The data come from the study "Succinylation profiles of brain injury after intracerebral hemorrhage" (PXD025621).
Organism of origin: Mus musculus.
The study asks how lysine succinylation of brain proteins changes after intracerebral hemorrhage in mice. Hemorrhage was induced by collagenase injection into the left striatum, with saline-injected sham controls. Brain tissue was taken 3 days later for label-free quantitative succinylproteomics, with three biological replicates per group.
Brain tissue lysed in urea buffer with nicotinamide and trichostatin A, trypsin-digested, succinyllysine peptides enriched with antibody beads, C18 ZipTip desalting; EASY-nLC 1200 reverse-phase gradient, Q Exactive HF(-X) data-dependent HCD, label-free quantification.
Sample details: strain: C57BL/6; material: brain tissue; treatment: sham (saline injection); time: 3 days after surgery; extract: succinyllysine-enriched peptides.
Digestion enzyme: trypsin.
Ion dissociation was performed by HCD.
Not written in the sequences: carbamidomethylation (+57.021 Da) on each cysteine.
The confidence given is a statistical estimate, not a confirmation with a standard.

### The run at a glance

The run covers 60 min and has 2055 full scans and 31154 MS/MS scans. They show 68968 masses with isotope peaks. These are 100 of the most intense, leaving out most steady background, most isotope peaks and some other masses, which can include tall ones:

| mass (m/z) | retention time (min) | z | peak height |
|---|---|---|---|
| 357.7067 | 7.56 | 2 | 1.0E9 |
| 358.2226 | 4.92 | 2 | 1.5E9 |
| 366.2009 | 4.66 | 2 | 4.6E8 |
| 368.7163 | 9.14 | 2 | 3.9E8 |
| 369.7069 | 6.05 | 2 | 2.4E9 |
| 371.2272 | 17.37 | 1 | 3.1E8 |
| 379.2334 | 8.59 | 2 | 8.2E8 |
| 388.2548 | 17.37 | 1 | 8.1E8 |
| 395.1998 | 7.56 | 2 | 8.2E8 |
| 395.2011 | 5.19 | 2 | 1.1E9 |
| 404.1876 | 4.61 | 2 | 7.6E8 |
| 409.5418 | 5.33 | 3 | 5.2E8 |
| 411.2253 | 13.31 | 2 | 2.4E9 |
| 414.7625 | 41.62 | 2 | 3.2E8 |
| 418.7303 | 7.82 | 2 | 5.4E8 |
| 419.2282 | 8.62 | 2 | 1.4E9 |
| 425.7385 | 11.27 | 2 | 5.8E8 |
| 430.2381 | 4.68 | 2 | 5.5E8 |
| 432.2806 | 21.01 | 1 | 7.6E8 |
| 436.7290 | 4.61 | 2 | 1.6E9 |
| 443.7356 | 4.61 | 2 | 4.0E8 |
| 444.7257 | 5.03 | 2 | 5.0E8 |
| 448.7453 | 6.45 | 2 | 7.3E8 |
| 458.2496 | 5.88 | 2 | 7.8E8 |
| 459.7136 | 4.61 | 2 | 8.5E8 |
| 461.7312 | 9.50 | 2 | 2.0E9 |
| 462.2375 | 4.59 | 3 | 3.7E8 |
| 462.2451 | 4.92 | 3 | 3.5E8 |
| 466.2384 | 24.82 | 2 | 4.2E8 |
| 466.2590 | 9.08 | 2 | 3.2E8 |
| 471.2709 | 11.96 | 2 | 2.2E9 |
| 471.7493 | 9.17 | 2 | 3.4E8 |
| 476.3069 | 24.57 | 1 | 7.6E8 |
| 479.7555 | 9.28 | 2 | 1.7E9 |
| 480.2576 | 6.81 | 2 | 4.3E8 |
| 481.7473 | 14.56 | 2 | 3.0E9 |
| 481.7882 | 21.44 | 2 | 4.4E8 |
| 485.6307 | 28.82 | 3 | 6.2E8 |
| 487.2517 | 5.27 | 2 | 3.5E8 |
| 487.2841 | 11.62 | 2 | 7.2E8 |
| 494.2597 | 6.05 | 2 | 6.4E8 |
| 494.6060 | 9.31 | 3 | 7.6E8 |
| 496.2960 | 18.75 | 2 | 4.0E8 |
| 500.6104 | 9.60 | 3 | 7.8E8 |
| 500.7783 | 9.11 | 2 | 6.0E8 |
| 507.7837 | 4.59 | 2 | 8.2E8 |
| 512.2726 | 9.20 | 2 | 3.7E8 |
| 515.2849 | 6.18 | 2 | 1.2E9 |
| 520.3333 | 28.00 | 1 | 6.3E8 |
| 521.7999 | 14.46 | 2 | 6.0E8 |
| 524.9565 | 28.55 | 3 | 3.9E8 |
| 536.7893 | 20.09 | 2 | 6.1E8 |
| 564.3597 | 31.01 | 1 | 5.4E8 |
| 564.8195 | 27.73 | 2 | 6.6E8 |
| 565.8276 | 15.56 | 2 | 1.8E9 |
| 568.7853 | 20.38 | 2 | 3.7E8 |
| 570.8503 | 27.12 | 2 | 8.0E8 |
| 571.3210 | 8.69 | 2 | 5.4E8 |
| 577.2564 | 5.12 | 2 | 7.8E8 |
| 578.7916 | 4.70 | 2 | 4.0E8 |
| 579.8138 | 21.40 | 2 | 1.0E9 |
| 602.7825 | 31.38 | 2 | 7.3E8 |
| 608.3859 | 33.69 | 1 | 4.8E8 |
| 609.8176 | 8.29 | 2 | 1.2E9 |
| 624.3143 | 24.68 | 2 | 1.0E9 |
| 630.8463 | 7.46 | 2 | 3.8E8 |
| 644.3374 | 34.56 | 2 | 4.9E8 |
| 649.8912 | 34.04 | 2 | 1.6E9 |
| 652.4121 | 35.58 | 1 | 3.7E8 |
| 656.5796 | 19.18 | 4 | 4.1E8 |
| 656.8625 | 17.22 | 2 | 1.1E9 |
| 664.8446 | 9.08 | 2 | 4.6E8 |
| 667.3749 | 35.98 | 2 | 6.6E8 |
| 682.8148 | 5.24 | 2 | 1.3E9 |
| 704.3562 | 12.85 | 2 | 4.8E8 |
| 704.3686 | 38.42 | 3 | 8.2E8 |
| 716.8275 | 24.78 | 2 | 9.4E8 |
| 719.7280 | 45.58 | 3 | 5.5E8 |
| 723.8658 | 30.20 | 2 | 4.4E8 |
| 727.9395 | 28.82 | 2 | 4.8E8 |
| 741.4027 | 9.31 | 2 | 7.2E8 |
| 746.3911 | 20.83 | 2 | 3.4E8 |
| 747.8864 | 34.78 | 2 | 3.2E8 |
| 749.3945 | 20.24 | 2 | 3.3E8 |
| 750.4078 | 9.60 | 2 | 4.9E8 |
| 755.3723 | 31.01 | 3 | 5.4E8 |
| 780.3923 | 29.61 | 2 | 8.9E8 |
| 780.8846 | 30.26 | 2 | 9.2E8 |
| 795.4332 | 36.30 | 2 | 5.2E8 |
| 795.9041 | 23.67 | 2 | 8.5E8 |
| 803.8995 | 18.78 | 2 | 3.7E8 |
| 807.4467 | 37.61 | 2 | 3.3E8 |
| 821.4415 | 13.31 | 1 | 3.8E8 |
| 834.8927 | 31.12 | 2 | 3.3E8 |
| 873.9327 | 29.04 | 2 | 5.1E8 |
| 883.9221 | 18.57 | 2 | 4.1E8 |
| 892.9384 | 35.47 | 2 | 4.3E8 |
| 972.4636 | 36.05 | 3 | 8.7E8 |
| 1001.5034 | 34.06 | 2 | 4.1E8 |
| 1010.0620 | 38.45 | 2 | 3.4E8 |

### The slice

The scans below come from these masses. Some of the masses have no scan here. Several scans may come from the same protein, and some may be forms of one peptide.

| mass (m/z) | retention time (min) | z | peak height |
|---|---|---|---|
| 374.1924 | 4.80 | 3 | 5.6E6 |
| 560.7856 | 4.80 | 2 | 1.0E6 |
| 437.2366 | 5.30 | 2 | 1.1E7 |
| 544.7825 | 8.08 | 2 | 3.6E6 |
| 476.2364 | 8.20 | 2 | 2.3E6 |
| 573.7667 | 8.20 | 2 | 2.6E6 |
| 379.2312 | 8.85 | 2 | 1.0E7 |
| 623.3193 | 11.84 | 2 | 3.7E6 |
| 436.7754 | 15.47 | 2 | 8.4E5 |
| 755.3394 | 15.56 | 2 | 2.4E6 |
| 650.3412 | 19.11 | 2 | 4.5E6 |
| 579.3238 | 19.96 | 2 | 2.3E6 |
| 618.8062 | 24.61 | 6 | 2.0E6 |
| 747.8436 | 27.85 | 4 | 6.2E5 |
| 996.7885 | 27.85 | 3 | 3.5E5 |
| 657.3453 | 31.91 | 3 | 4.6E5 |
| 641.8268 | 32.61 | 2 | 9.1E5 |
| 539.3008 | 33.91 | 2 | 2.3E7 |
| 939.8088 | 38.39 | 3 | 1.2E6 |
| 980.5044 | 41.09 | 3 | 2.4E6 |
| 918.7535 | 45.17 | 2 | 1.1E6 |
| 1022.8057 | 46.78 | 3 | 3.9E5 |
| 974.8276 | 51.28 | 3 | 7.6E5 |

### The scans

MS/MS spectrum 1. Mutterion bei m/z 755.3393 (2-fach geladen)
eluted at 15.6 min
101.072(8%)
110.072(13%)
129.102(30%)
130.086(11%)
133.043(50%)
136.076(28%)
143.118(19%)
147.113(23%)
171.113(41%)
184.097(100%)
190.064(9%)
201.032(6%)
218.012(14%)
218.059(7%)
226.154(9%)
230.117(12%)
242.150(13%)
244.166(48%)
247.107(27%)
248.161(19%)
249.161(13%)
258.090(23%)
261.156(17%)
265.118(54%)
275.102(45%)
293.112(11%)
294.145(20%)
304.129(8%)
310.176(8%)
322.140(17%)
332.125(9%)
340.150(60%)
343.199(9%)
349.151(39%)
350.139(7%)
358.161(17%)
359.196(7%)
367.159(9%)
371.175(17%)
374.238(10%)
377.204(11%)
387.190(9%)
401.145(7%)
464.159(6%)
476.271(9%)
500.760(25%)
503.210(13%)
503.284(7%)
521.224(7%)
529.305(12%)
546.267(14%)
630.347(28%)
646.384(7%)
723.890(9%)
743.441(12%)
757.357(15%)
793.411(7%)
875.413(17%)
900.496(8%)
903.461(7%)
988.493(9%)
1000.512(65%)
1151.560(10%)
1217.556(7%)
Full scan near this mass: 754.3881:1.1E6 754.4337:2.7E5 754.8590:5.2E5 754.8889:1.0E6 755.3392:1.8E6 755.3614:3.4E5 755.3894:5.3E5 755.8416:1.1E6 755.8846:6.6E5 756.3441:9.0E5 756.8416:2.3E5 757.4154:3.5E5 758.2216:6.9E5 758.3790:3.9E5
Peptide: EYGCPCITGK[+100.0160]PK
Certainty: confident, 99%
From: Elongation factor G, mitochondrial (Gfm1, Q8K0D5)
Annotated peaks:
y8	1000.51
a2	265.12
imm. C(cam)	133.04
y2	244.17
b2-H2O	275.10
y1-H2O	129.10
imm. Y	136.08
y5	630.35
y8++	500.76
y1	147.11
a3	322.14
int(PCI)	371.18
int(PCITGK[+100.0160])	757.36
y4	529.31
y6	743.44
y1-NH3	130.09
b2	293.11
int(TGK[+100.0160])	387.19
b3-H2O	332.13
y2-H2O	226.15
y7	903.46
y10	1217.56
b3	350.14

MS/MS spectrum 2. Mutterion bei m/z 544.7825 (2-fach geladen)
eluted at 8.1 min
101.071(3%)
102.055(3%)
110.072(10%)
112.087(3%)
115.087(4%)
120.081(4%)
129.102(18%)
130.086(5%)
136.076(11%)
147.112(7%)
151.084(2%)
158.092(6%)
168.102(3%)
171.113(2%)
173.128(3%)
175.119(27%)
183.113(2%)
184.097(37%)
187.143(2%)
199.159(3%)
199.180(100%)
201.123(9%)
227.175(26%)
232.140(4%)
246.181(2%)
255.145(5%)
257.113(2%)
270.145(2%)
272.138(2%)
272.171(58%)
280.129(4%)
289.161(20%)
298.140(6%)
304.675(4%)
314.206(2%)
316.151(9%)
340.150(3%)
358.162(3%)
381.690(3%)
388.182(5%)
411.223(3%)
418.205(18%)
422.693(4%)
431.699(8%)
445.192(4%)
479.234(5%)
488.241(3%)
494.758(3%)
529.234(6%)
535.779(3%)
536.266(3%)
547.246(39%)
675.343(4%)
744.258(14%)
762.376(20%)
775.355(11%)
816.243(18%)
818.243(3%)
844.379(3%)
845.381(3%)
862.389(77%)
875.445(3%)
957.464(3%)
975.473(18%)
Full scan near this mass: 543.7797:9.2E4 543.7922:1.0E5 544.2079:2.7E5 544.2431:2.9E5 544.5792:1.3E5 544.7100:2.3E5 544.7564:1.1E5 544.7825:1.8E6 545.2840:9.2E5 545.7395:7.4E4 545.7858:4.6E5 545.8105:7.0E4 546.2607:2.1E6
Peptide: ILSK[+100.0160]EEGGR
Certainty: fairly confident, 90%
From: Elongation factor Tu, mitochondrial (Tufm, Q8BFR5)
Annotated peaks:
a2	199.18
y7	862.39
y5	547.25
y1	175.12
b2	227.18
y3	289.16
y4	418.21
y8	975.47
y6	775.36
int(SK[+100.0160])	316.15
int(LS)	201.12
y7++	431.70
y5-H2O	529.23
int(SK[+100.0160]-H2O)	298.14
y1-NH3	158.09
y6++	388.18
y8-H2O++	479.23
int(SK[+100.0160]E)	445.19
y7-H2O++	422.69
y2	232.14
y8-H2O	957.46
int(LS-CO)	173.13
p-NH3++	536.27
imm. E	102.06
y7-H2O 13C	845.38
y8++	488.24
int(K[+100.0160]E)	358.16
int(K[+100.0160]E-H2O)	340.15
p-H2O++	535.78
imm. R-NH3	112.09
y7-H2O	844.38
y3-NH3	272.14
int(LS-H2O)	183.11
b3	314.21

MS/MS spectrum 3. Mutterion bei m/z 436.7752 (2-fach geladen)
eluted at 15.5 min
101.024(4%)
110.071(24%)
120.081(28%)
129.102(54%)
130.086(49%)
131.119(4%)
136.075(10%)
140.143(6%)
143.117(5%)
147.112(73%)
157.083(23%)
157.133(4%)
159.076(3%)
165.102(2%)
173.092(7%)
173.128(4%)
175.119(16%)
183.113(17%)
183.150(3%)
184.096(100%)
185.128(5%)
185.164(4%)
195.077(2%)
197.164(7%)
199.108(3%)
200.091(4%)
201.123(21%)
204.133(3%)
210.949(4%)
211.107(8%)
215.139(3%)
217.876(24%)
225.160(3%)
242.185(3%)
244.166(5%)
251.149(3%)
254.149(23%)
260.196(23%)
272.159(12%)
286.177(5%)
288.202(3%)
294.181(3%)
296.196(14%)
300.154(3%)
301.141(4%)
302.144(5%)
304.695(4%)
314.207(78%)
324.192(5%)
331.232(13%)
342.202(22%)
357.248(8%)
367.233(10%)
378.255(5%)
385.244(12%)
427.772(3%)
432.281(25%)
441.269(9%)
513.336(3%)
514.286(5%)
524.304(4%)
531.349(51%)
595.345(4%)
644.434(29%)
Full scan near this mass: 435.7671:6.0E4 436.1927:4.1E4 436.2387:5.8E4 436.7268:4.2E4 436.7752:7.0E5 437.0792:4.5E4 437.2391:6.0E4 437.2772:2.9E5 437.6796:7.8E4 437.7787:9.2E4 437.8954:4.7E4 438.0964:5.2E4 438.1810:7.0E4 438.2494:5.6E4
Peptide: K[+100.0160]LVTAIK
Certainty: confident, 99%
From: Selenoprotein W (Selenow, P63300)
Annotated peaks:
a2	314.21
y1	147.11
y1-H2O	129.10
y5	531.35
y1-NH3	130.09
y6	644.43
y4	432.28
y2	260.20
int(VTA-H2O)	254.15
b2	342.20
a1	201.12
y3	331.23
int(VTA)	272.16
int(LVTA)	385.24
b3	441.27
int(TA)	173.09
int(TAI)	286.18
b2-H2O	324.19
int(AI)	185.13
int(AI-CO)	157.13
b4-H2O	524.30
b5-H2O	595.35
y5-H2O	513.34
y2-H2O	242.19
p-H2O++	427.77

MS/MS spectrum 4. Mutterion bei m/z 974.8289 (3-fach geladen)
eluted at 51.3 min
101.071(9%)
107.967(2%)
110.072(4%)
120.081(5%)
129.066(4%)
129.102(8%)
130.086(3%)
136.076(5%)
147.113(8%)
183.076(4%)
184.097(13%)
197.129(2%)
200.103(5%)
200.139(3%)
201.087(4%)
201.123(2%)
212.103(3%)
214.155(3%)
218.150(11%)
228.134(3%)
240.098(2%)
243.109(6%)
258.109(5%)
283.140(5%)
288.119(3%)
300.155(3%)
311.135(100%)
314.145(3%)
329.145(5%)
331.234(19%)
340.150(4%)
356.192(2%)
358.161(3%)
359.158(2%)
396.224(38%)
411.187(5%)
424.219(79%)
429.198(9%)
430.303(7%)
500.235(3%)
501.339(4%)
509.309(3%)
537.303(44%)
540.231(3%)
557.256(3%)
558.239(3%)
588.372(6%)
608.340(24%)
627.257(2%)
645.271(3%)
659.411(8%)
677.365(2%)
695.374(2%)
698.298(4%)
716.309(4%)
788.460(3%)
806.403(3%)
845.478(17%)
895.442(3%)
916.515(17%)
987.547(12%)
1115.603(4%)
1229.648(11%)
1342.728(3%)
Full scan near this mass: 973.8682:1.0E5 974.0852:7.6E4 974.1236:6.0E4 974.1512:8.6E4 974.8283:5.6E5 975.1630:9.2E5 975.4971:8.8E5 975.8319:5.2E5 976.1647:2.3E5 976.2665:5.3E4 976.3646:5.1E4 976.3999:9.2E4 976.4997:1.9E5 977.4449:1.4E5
Peptide: [-17.0265]-QAQILASEAEK[+100.0160]AEQINQAAGEASAVLAK
Certainty: confident, 99%
From: Stomatin-like protein 2, mitochondrial (Stoml2, Q99JB2)
Annotated peaks:
b3	311.14
b4	424.22
b5	537.30
a4	396.22
b6	608.34
y3	331.23
y10	916.52
y9	845.48
y11	987.55
y2	218.15
y13	1229.65
int(AEK[+100.0160])	429.20
imm. Q	101.07
y1-H2O	129.10
y7	659.41
y1	147.11
y4	430.30
y6	588.37
int(NQ)	243.11
int(AEQ)	329.15
a3	283.14
int(AEK[+100.0160]-H2O)	411.19
int(EQ)	258.11
int(AQ)	200.10
y12	1115.60
y5	501.34
int(EK[+100.0160]-H2O)	340.15
b2	183.08
int(EA)	201.09
int(AG)	129.07
int(NQA)	314.15
y1-NH3	130.09
a5	509.31
y14	1342.73
b8-H2O	806.40
int(K[+100.0160]AEQ)	557.26
y2-H2O	200.14
int(K[+100.0160]A)	300.16
int(EAEK[+100.0160])	558.24
int(EK[+100.0160])	358.16
int(AEK[+100.0160]A)	500.24
int(IN)	228.13
int(ASE)	288.12
int(EQ-H2O)	240.10
int(QIN)	356.19
y2-NH3	201.12
int(ASEA)	359.16
b7-H2O	677.37
b7	695.37

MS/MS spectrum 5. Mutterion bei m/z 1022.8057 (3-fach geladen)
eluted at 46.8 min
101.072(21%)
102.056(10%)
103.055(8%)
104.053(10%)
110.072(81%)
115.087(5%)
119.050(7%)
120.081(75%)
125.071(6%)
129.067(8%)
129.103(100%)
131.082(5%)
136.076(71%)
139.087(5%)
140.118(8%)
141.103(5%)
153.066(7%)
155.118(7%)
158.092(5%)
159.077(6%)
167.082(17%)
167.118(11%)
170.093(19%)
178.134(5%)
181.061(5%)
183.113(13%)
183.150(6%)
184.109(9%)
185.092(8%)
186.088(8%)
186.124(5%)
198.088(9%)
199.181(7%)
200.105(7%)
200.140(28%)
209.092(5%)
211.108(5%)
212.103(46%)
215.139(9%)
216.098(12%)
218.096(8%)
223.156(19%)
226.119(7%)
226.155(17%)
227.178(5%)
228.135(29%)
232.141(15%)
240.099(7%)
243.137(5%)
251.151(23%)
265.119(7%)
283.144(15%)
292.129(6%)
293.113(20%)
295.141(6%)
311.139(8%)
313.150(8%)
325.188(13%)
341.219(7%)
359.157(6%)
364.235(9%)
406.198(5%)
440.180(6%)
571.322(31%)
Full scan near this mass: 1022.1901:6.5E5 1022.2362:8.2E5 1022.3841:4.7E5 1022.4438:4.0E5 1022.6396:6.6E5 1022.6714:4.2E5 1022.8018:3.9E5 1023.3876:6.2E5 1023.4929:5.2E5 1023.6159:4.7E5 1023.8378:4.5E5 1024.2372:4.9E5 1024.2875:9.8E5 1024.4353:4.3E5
Peptide: no reliable match

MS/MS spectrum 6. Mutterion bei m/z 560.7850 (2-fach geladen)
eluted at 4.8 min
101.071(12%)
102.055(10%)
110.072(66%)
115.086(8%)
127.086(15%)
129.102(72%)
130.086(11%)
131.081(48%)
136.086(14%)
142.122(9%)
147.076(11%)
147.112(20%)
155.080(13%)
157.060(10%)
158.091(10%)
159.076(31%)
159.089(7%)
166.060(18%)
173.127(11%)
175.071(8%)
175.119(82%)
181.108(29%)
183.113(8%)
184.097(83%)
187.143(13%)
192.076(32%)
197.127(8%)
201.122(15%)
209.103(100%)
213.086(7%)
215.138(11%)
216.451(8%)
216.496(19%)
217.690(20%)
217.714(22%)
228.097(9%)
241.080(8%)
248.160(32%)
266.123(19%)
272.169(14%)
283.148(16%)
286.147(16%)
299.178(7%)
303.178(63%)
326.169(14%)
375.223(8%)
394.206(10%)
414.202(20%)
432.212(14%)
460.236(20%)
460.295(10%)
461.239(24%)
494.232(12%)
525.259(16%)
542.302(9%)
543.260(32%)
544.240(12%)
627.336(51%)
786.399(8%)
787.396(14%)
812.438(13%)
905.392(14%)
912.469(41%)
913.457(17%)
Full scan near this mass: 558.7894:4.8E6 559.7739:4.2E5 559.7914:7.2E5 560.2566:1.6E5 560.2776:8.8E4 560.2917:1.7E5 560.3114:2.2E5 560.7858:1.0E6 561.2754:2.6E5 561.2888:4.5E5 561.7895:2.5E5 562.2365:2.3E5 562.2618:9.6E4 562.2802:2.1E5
Peptide: AHGK[+100.0160]PFAHR
Certainty: confident, 98%
From: Delta-1-pyrroline-5-carboxylate synthase (Aldh18a1, Q9Z110)
Annotated peaks:
b2	209.10
y1	175.12
imm. H	110.07
y5	627.34
y7	912.47
a2	181.11
b3	266.12
y8++	525.26
b4	494.23
y1-NH3	158.09

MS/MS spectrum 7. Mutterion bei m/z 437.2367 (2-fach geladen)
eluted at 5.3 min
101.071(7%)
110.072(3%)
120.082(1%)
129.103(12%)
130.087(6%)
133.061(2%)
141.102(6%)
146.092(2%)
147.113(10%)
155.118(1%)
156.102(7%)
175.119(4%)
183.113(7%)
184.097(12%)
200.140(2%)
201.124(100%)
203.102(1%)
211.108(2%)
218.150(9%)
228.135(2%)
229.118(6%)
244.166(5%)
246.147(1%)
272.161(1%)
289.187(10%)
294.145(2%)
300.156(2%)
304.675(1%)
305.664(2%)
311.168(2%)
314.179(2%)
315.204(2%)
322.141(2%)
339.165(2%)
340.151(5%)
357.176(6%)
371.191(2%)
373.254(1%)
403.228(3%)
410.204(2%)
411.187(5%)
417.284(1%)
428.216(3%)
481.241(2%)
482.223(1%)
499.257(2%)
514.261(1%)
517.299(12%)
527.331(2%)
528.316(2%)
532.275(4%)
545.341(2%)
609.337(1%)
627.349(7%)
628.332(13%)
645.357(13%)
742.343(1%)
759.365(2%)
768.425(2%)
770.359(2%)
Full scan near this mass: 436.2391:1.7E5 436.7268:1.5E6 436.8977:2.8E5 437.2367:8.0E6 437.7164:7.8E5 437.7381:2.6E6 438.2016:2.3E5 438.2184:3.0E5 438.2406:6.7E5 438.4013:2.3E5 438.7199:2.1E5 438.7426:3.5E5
Peptide: DIQK[+100.0160]AAK
Certainty: confident, 99%
From: Delta-1-pyrroline-5-carboxylate synthase (Aldh18a1, Q9Z110)
Annotated peaks:
a2	201.12
y5-NH3	628.33
y5	645.36
y4	517.30
y1-H2O	129.10
y1	147.11
y3	289.19
y2	218.15
imm. Q	101.07
b2	229.12
b3	357.18
y1-NH3	130.09
b3-NH3	340.15
int(QK[+100.0160]A)	428.22
b2-H2O	211.11
b3-H2O	339.17
int(K[+100.0160]A)	300.16
int(K[+100.0160]AA)	371.19
y2-H2O	200.14
y3-NH3	272.16

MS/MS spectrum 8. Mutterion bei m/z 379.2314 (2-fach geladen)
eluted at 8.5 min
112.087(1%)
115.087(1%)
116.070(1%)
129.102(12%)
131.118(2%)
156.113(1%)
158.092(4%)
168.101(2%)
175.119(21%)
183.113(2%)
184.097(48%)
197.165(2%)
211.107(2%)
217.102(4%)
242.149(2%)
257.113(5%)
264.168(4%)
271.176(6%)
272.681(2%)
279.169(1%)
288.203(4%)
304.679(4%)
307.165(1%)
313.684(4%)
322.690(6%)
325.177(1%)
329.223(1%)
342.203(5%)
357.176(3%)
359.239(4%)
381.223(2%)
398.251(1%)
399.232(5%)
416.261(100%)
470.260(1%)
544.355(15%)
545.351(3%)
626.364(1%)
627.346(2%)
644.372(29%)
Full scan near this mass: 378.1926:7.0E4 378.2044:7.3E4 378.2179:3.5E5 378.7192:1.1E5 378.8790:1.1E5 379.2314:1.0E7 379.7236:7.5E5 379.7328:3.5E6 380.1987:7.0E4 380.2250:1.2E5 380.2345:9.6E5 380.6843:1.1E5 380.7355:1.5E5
Peptide: EVIGALR
Certainty: doubtful, 35%
Alternative assignments: EVLGALR - doubtful, 35%
Leucine and isoleucine cannot be told apart here.
From: Olfactory receptor MOR283-11 (Or2ag2, Q9EPF8), if the peptide is right
Annotated peaks, assuming the first:
y4	416.26
y1	175.12
y2-NH3	271.18
y4-NH3	399.23
b3	342.20
y3	359.24
y1-NH3	158.09
y2	288.20
int(IGA)	242.15
b2-H2O	211.11
imm. R-NH3	112.09
b5	470.26
y4-H2O	398.25

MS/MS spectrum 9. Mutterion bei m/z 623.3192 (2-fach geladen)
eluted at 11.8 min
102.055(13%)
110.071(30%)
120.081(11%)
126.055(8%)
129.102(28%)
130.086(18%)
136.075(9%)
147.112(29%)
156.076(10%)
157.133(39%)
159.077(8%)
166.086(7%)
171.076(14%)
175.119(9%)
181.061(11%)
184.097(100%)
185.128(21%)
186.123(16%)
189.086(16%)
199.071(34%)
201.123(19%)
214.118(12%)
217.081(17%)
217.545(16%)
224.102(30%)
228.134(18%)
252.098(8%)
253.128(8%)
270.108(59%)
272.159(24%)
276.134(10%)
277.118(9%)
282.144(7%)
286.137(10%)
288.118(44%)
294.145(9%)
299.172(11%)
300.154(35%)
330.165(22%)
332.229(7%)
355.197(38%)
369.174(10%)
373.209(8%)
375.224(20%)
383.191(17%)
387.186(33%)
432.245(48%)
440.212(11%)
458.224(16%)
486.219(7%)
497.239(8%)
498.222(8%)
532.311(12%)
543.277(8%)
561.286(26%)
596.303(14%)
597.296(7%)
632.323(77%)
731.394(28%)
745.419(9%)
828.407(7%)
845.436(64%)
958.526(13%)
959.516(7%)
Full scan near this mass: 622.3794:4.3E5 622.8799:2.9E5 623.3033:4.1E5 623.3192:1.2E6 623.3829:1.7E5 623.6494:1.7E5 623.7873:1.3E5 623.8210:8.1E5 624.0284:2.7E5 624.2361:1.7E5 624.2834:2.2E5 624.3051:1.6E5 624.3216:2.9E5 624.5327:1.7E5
Peptide: ESAINVAEGK[+100.0160]K
Certainty: confident, 99%
From: Stomatin-like protein 2, mitochondrial (Stoml2, Q99JB2)
Annotated peaks:
y5	632.32
y7	845.44
b3-H2O	270.11
y3	432.25
b3	288.12
int(AI-CO)	157.13
int(VAE)	300.15
b2-H2O	199.07
y1	147.11
y6	731.39
y1-H2O	129.10
y4	561.29
int(SAI)	272.16
int(AI)	185.13
y2	375.22
y1-NH3	130.09
int(IN)	228.13
b4-H2O	383.19
b2	217.08
int(NV-CO)	186.12
a2	189.09
b6-H2O	596.30
y8	958.53
a1	102.06
int(NV)	214.12
int(AIN)	299.17
int(GK[+100.0160])	286.14
y4-H2O	543.28
b5-NH3	498.22
int(SA)	159.08
b5-H2O	497.24
y7-NH3	828.41
int(AEGK[+100.0160])	486.22
int(VAE-H2O)	282.14

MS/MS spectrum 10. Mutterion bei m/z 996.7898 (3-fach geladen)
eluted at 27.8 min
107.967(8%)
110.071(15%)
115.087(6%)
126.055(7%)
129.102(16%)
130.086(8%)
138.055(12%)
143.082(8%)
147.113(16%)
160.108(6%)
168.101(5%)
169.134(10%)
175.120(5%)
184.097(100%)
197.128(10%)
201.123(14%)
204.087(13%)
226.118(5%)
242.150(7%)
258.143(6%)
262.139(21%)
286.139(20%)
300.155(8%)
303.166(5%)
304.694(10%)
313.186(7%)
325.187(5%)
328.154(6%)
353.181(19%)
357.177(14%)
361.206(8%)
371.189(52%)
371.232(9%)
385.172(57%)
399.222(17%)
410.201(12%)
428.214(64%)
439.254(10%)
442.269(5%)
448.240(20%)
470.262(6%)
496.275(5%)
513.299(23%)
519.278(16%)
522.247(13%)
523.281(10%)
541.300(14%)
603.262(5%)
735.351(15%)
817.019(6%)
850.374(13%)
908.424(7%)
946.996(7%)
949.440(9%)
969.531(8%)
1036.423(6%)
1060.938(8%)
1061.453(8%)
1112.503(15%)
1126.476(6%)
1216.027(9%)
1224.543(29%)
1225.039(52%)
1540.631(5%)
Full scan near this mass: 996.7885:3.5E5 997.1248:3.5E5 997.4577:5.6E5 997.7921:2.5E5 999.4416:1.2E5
Peptide: AAK[+100.0160]GIPVMGHSEGICHMYVDSEASVDK
Certainty: confident, 99%
From: Delta-1-pyrroline-5-carboxylate synthase (Aldh18a1, Q9Z110)
Annotated peaks:
b4	428.21
b3	371.19
y22++ 13C	1225.04
y22++	1224.54
a5	513.30
y2	262.14
int(K[+100.0160]G)	286.14
y4	448.24
b3-H2O	353.18
int(K[+100.0160]GI)	399.22
y5	519.28
y1	147.11
y1-H2O	129.10
y7	735.35
y10	1112.50
imm. H	110.07
b5	541.30
int(AK[+100.0160]G)	357.18
int(PVMGH)	522.25
y8	850.37
b4-H2O	410.20
int(PV-CO)	169.13
int(PV)	197.13
b5-H2O	523.28
y22-NH3++	1216.03
y9	949.44
y3	361.21
int(AK[+100.0160])	300.16
y19++	1060.94
y1-NH3	130.09
b2	143.08
int(AK[+100.0160]GI)	470.26
a2	115.09
y20++	1126.48
int(ASV)	258.14
int(K[+100.0160]GIP)	496.28
y13	1540.63

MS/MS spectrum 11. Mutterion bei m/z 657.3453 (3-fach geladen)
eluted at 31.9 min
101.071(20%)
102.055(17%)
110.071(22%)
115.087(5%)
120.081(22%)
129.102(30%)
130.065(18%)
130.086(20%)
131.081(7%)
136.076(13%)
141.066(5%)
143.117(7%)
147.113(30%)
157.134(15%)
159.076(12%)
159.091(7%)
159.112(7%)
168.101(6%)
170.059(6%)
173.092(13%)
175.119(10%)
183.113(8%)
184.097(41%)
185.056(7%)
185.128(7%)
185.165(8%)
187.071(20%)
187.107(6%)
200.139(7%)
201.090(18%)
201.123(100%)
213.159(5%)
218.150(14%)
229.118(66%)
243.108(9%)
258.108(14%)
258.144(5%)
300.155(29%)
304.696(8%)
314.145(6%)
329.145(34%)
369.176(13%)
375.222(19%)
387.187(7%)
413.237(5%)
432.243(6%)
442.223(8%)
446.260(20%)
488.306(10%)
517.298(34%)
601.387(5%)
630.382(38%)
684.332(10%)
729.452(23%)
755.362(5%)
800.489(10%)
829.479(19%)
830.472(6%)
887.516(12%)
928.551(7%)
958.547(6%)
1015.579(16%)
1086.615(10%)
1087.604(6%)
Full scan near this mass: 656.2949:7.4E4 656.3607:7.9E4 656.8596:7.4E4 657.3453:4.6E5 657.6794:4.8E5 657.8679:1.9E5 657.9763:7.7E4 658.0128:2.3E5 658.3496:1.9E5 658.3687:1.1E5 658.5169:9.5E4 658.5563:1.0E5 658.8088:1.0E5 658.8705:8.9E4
Peptide: AEQINQAAGEASAVLAK[+100.0160]AK
Certainty: confident, 99%
From: Stomatin-like protein 2, mitochondrial (Stoml2, Q99JB2)
Annotated peaks:
y2-NH3	201.12
y5	630.38
y4	517.30
b3	329.15
y1	147.11
y1-H2O	129.10
int(AK[+100.0160])	300.16
y6	729.45
int(GE)	187.07
imm. Q	101.07
y3	446.26
y1-NH3	130.09
b2	201.09
imm. E	102.06
int(LA-CO)	157.13
y2	218.15
int(EQ)	258.11
a2	173.09
int(AS)	159.08
y8	887.52
b6	684.33
y7	800.49
int(NQ)	243.11
int(VL-CO)	185.17
b4	442.22
int(LA)	185.13
int(AS-CO)	131.08
y2-H2O	200.14
int(NQA)	314.15
y10	1087.60
y9	958.55
int(SAV)	258.14
b7	755.36
int(LAK[+100.0160])	413.24
int(VL)	213.16
int(AS-H2O)	141.07

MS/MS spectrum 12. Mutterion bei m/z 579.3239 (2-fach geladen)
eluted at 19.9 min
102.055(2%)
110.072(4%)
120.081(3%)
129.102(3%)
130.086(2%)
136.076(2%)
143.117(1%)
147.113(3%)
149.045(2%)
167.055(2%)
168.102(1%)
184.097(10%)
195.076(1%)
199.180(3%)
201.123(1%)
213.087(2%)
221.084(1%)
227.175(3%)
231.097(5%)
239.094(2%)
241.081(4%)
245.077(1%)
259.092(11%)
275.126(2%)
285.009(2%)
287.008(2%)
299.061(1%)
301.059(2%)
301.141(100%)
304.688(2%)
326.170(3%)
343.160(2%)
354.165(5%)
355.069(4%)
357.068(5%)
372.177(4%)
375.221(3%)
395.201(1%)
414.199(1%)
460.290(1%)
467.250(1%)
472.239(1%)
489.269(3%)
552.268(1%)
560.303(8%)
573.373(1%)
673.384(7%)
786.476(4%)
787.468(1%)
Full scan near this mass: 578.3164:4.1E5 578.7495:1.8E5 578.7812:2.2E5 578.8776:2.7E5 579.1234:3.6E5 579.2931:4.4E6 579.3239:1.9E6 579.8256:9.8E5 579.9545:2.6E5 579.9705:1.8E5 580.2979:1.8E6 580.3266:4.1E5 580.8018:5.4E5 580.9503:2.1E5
Peptide: EEILLANK[+100.0160]K
Certainty: confident, 99%
From: Delta-1-pyrroline-5-carboxylate synthase (Aldh18a1, Q9Z110)
Annotated peaks:
b2	259.09
y4	560.30
y5	673.38
a2	231.10
b3-H2O	354.17
b3	372.18
y6	786.48
b2-H2O	241.08
y2	375.22
y1-H2O	129.10
y1	147.11
y3	489.27
a1	102.06
y1-NH3	130.09
b4-H2O	467.25
int(ANK[+100.0160])	414.20
y3-NH3	472.24

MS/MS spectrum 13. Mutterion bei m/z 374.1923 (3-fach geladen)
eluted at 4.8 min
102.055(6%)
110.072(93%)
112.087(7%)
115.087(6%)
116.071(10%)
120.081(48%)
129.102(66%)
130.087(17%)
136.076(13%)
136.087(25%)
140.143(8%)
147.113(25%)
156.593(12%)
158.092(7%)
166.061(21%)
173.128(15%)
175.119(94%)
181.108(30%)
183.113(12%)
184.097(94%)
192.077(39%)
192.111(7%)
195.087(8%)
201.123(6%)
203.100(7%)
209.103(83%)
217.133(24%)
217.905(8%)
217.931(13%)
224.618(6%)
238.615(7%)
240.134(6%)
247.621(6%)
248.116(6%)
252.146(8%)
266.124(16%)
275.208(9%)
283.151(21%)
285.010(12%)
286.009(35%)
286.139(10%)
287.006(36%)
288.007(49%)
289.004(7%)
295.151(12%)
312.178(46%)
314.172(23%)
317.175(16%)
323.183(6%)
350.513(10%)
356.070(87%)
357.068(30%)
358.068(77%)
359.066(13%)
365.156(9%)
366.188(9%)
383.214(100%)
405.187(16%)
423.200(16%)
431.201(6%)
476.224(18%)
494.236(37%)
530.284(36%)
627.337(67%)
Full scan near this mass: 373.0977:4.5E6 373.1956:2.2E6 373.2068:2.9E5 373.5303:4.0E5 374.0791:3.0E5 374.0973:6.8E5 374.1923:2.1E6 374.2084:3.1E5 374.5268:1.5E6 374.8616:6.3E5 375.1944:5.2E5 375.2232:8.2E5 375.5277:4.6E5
Same neutral mass as scan 6, in a different charge state and at about the same time. The peaks in common include scan 6's b2, b3, b4, y1 and y5.
Peptide: AHGK[+100.0160]PFAHR
Certainty: confident, 99%
From: Delta-1-pyrroline-5-carboxylate synthase (Aldh18a1, Q9Z110)
Annotated peaks:
y3	383.21
y1	175.12
imm. H	110.07
b2	209.10
y5	627.34
imm. F	120.08
y2	312.18
b4	494.24
y4	530.28
a2	181.11
y5++	314.17
b4-H2O	476.22
b3	266.12
int(HGK[+100.0160])	423.20
y2++	156.59
y2-NH3	295.15
int(GK[+100.0160])	286.14
y8+++	350.51
y3-NH3	366.19
int(HG)	195.09
b4-H2O++	238.62
y1-NH3	158.09
imm. R-NH3	112.09
y3++	192.11
b3-H2O	248.12
b4++	247.62

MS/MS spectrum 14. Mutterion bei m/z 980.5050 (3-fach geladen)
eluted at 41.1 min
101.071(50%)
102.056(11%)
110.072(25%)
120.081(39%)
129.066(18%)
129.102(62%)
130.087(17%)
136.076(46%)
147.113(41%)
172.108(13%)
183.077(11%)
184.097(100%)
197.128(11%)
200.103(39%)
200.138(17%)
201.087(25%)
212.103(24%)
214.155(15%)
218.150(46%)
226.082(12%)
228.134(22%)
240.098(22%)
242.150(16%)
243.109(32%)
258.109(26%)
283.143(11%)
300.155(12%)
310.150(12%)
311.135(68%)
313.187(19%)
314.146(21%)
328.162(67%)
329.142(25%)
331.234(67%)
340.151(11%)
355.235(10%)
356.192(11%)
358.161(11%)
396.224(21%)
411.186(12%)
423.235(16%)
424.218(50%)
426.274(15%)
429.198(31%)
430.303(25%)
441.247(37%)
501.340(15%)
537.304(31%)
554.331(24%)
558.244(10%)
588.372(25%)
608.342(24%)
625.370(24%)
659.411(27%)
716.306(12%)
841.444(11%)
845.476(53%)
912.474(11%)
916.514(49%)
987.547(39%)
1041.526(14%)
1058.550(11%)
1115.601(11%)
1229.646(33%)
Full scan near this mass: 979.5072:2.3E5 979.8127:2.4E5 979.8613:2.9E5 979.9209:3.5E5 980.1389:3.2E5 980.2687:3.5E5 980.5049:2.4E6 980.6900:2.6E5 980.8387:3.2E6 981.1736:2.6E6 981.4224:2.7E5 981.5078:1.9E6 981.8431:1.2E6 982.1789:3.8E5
Compared with scan 4, this peptide measures about 17.03 Da heavier. Recurring here: that scan's y5, y6, y7, y9, y10, y11, y12 and y13. Shifted by that mass: that scan's b2 to 200.10, b3 to 328.16, b4 to 441.25, b5 to 554.33, b6 to 625.37.
Peptide: QAQILASEAEK[+100.0160]AEQINQAAGEASAVLAK
Certainty: confident, 99%
From: Stomatin-like protein 2, mitochondrial (Stoml2, Q99JB2)
Annotated peaks:
b3-NH3	311.14
y3	331.23
b3	328.16
y1-H2O	129.10
y9	845.48
a1	101.07
b4-NH3	424.22
y10	916.51
y2	218.15
y1	147.11
y11	987.55
b2	200.10
b4	441.25
y13	1229.65
int(NQ)	243.11
b5-NH3	537.30
int(AEK[+100.0160])	429.20
y7	659.41
int(EQ)	258.11
y4	430.30
int(EA)	201.09
y6	588.37
b6-NH3	608.34
b5	554.33
b6	625.37
int(IN)	228.13
int(EQ-H2O)	240.10
int(NQA)	314.15
int(AQI)	313.19
int(AG)	129.07
y2-H2O	200.14
y1-NH3	130.09
int(QI)	242.15
y9++	423.24
int(QI-CO)	214.16
int(AQIL)	426.27
y5	501.34
b10	1041.53
a2	172.11
b3-H2O	310.15
int(AEK[+100.0160]-H2O)	411.19
int(K[+100.0160]A)	300.16
b8	841.44
y12	1115.60
b9	912.47
int(QIN)	356.19
int(EK[+100.0160]-H2O)	340.15
int(EK[+100.0160])	358.16
b2-NH3	183.08
imm. E	102.06
int(EAEK[+100.0160])	558.24
int(QIL)	355.24

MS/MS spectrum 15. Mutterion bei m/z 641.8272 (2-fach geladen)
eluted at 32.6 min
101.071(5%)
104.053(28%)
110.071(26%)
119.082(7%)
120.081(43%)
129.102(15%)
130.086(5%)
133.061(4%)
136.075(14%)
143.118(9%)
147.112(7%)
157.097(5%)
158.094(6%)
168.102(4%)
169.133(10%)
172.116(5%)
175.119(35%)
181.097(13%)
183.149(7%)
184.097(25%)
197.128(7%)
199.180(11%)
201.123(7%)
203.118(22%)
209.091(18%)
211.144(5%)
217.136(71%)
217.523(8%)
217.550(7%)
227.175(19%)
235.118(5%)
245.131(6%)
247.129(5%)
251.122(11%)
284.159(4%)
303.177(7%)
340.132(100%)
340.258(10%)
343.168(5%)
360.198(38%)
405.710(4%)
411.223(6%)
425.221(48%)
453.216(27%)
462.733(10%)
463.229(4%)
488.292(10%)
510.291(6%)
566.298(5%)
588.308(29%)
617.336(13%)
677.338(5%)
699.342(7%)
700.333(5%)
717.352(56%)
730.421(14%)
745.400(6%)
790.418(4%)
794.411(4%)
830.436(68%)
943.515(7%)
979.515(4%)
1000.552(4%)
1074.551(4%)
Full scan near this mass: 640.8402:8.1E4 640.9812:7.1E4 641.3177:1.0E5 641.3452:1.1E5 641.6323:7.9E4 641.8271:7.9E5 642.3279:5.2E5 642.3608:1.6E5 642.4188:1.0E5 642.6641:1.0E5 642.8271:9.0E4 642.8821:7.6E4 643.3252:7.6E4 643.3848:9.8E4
Peptide: [-17.0265]-QPMILEK[+100.0160]GQR
Certainty: confident, 99%
From: Elongation factor Tu, mitochondrial (Tufm, Q8BFR5)
Annotated peaks:
b3	340.13
int(MI-CO)	217.14
y6	830.44
y5	717.35
a4	425.22
y3	360.20
y1	175.12
y4	588.31
imm. M	104.05
b4	453.22
int(IL)	227.18
b2	209.09
a2	181.10
int(IL-CO)	199.18
y2	303.18
y5-H2O	699.34
y7	943.52
int(MI)	245.13
y1-NH3	158.09
b6-H2O	677.34
y3-NH3	343.17
imm. Q	101.07
b5	566.30
y8	1074.55

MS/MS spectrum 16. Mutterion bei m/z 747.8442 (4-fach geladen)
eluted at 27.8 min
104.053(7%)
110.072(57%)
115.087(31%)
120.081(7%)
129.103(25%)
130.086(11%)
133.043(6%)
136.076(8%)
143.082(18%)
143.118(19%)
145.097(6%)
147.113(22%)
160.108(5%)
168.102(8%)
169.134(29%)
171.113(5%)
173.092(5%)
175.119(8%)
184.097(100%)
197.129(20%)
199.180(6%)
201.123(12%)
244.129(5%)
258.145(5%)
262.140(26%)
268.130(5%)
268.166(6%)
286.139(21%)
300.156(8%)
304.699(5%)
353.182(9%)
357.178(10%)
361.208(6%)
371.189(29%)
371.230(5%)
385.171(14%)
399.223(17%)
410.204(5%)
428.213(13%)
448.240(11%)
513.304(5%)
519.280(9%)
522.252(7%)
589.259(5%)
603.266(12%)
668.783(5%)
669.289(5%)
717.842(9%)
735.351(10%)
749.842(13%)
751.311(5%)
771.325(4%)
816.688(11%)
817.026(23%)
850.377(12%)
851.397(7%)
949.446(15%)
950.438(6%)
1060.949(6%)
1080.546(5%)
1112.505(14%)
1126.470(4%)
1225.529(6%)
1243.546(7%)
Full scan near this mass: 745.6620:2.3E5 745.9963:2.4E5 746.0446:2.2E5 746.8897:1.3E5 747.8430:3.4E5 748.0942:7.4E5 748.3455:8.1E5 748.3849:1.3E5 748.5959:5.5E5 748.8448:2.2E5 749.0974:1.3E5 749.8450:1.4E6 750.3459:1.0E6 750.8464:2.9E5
Same neutral mass as scan 10, at another charge and at about the same time. The peaks in common include that scan's y4, y5, y7, y8, y9, y10, y19++ and y20++.
Peptide: AAK[+100.0160]GIPVMGHSEGICHMYVDSEASVDK
Certainty: confident, 99%
From: Delta-1-pyrroline-5-carboxylate synthase (Aldh18a1, Q9Z110)
Annotated peaks:
imm. H	110.07
a2	115.09
b3	371.19
int(PV-CO)	169.13
y2	262.14
y1-H2O	129.10
y22+++ 13C	817.03
y1	147.11
int(K[+100.0160]G)	286.14
int(PV)	197.13
int(GI-CO)	143.12
b2	143.08
int(K[+100.0160]GI)	399.22
y9	949.45
y10	1112.51
b4	428.21
y8	850.38
y22+++	816.69
y1-NH3	130.09
y4	448.24
y7	735.35
int(AK[+100.0160]G)	357.18
y5	519.28
b3-H2O	353.18
int(AK[+100.0160])	300.16
imm. Y	136.08
imm. M	104.05
y11	1243.55
int(GIP)	268.17
y19++	1060.95
imm. C(cam)	133.04
y11-H2O	1225.53
y3	361.21
int(ASV)	258.15
y2-H2O	244.13
b4-H2O	410.20
int(GI)	171.11
y20+++	751.31
y20++	1126.47

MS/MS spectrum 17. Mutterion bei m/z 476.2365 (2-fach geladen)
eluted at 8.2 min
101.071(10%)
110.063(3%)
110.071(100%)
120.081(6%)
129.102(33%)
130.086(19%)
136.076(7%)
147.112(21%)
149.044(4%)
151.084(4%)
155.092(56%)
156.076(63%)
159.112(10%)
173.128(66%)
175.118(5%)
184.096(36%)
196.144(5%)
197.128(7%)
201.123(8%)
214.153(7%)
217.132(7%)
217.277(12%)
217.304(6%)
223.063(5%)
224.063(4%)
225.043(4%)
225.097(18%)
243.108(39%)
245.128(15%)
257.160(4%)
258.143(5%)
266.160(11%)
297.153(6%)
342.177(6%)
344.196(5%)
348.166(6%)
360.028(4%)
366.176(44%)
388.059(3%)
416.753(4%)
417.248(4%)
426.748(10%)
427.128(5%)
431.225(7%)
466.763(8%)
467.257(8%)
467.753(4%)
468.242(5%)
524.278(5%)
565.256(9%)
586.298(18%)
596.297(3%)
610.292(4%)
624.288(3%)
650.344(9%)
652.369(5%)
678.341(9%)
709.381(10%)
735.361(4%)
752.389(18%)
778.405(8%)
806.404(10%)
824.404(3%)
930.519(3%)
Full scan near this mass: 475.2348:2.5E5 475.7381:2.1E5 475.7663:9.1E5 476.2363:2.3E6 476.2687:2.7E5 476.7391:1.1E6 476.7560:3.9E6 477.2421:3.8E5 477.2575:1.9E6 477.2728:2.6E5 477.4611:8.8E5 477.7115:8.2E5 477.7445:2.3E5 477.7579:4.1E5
Peptide: HK[+100.0160]PFVSH
Certainty: fairly confident, 90%
From: Elongation factor Tu, mitochondrial (Tufm, Q8BFR5)
Annotated peaks:
imm. H	110.07
y1	156.08
b2	366.18
y2	243.11
y2-H2O	225.10
y5	586.30
y4++	245.13
int(PFVS)	431.23
b2-H2O	348.17
y3	342.18
imm. F	120.08
int(PFV)	344.20
b4	610.29

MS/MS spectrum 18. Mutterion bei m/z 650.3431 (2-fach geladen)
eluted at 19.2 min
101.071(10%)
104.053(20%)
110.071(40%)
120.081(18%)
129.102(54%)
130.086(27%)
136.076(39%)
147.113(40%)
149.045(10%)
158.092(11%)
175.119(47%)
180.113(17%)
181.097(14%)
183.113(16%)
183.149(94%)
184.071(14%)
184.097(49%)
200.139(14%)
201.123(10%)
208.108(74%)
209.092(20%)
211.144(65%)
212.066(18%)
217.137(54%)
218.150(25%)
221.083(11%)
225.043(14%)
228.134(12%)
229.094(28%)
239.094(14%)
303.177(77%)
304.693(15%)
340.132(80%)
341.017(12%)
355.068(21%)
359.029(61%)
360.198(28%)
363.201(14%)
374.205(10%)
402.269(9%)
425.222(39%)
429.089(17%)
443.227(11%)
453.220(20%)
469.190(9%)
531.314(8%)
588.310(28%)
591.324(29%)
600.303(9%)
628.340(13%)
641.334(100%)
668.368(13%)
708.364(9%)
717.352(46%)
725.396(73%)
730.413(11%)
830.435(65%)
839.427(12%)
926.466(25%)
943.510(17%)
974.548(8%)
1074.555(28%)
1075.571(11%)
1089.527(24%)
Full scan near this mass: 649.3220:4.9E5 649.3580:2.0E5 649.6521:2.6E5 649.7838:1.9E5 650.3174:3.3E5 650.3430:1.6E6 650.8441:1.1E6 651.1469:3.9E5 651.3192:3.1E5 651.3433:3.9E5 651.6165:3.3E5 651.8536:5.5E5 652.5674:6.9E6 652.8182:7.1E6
Compared with scan 15, this peptide measures about 17.03 Da heavier. Shared peaks include that scan's y1, y2, y3, y4, y5, y6 and y8.
Peptide: QPMILEK[+100.0160]GQR
Certainty: confident, 99%
From: Elongation factor Tu, mitochondrial (Tufm, Q8BFR5)
Annotated peaks:
p-H2O++	641.33
b3-NH3	340.13
y2	303.18
b2-H2O	208.11
y6	830.44
y1	175.12
y5	717.35
y3	360.20
y8	1074.56
y4	588.31
b2-NH3	209.09
b4-NH3	453.22
imm. M	104.05
y1-NH3	158.09
a1	101.07

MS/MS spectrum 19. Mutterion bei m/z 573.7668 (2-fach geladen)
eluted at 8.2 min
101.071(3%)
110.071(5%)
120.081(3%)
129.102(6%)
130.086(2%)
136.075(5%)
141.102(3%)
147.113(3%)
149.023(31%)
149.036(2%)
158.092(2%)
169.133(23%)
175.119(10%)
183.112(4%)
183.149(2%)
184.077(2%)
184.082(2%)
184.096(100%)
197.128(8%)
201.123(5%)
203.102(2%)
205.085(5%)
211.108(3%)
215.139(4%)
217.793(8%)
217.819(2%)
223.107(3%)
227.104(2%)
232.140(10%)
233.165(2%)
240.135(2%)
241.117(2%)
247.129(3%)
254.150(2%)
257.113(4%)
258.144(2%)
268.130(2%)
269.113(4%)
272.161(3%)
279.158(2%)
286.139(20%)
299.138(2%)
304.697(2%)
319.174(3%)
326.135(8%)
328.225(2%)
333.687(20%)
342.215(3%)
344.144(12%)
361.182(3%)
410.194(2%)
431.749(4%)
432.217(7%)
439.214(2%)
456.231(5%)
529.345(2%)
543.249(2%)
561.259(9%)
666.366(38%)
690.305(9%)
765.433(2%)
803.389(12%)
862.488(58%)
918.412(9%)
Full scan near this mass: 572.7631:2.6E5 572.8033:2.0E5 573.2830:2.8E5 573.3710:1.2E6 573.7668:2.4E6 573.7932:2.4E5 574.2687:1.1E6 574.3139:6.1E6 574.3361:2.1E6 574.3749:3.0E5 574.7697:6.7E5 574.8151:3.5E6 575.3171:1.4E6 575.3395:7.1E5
Peptide: K[+100.0160]DLEEAEGR
Certainty: confident, 99%
From: Delta-1-pyrroline-5-carboxylate synthase (Aldh18a1, Q9Z110)
Annotated peaks:
b2	344.14
y7	803.39
y2	232.14
y1	175.12
y6	690.31
y5	561.26
y8	918.41
b2-H2O	326.14
y4	432.22
a1	201.12
y3	361.18
b3-H2O	439.21
y1-NH3	158.09
y5-H2O	543.25

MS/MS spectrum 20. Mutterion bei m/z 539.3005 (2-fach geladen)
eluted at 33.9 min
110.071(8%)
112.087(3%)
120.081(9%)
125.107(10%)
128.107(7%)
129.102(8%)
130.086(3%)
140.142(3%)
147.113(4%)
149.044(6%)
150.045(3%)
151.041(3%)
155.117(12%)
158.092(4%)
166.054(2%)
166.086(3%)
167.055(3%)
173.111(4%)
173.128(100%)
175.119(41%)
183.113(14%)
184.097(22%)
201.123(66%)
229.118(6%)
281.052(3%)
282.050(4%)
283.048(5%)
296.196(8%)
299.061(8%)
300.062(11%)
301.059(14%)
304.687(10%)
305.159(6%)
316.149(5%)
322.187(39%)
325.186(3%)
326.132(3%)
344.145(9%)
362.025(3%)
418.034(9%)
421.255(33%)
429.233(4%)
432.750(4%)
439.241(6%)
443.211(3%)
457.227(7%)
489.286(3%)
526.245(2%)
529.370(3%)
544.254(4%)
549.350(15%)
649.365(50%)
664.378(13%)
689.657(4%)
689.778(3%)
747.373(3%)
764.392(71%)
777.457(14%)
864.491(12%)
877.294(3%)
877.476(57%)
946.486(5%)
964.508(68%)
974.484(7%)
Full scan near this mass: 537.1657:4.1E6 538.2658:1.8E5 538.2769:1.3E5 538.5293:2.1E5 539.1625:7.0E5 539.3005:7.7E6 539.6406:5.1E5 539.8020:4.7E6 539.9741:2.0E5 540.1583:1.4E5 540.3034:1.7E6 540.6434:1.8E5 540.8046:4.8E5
Peptide: LSLDK[+100.0160]VFR
Certainty: confident, 99%
From: Stomatin-like protein 2, mitochondrial (Stoml2, Q99JB2)
Annotated peaks:
a2	173.13
y5	764.39
y7	964.51
b2	201.12
y6	877.48
y4	649.37
y1	175.12
y2	322.19
y3	421.26
b2-H2O	183.11
imm. F	120.08
int(DK[+100.0160])	344.15
b3-H2O	296.20
int(LDK[+100.0160])	457.23
y2-NH3	305.16
y6++	439.24
int(LD)	229.12
int(SLD)	316.15
y1-NH3	158.09
b4	429.23
y5-NH3	747.37
y4++	325.19
int(DK[+100.0160]V)	443.21
imm. R-NH3	112.09

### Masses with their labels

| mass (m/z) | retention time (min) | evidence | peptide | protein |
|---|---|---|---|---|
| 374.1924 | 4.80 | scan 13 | AHGK[+100.0160]PFAHR | Aldh18a1 |
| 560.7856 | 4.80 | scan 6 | AHGK[+100.0160]PFAHR | Aldh18a1 |
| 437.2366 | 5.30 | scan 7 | DIQK[+100.0160]AAK | Aldh18a1 |
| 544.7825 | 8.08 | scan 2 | ILSK[+100.0160]EEGGR | Tufm |
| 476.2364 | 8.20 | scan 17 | HK[+100.0160]PFVSH | Tufm |
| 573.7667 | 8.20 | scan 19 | K[+100.0160]DLEEAEGR | Aldh18a1 |
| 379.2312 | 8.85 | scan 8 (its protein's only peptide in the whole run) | EVIGALR (only a guess) | Or2ag2, if the peptide is right (rests on one peptide) |
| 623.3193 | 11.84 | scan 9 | ESAINVAEGK[+100.0160]K | Stoml2 |
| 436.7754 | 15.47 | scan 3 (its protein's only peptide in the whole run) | K[+100.0160]LVTAIK | Selenow (rests on one peptide) |
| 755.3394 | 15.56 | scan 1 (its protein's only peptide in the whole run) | EYGCPCITGK[+100.0160]PK | Gfm1 (rests on one peptide) |
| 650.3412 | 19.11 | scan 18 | QPMILEK[+100.0160]GQR | Tufm |
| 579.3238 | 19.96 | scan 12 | EEILLANK[+100.0160]K | Aldh18a1 |
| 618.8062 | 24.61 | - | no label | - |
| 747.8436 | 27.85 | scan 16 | AAK[+100.0160]GIPVMGHSEGICHMYVDSEASVDK | Aldh18a1 |
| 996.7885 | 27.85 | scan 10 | AAK[+100.0160]GIPVMGHSEGICHMYVDSEASVDK | Aldh18a1 |
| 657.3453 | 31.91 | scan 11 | AEQINQAAGEASAVLAK[+100.0160]AK | Stoml2 |
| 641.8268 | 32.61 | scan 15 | [-17.0265]-QPMILEK[+100.0160]GQR | Tufm |
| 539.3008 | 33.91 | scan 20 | LSLDK[+100.0160]VFR | Stoml2 |
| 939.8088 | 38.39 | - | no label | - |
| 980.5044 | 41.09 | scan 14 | QAQILASEAEK[+100.0160]AEQINQAAGEASAVLAK | Stoml2 |
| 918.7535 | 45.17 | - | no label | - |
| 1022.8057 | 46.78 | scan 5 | no label | - |
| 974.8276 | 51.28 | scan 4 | [-17.0265]-QAQILASEAEK[+100.0160]AEQINQAAGEASAVLAK | Stoml2 |

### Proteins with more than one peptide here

- Scans 2, 15, 17 and 18: 3 peptides of Elongation factor Tu, mitochondrial (Tufm, Q8BFR5). These scans cover residues 358-373 and 412-421 of its 452 residues.
- Scans 4, 9, 11, 14 and 20: 4 peptides of Stomatin-like protein 2, mitochondrial (Stoml2, Q99JB2). These scans cover residues 141-148 and 212-252 of its 353 residues.
- Scans 6, 7, 10, 12, 13, 16 and 19: 5 peptides of Delta-1-pyrroline-5-carboxylate synthase (Aldh18a1, Q9Z110). These scans cover residues 56-64, 401-417 and 566-596 of its 795 residues.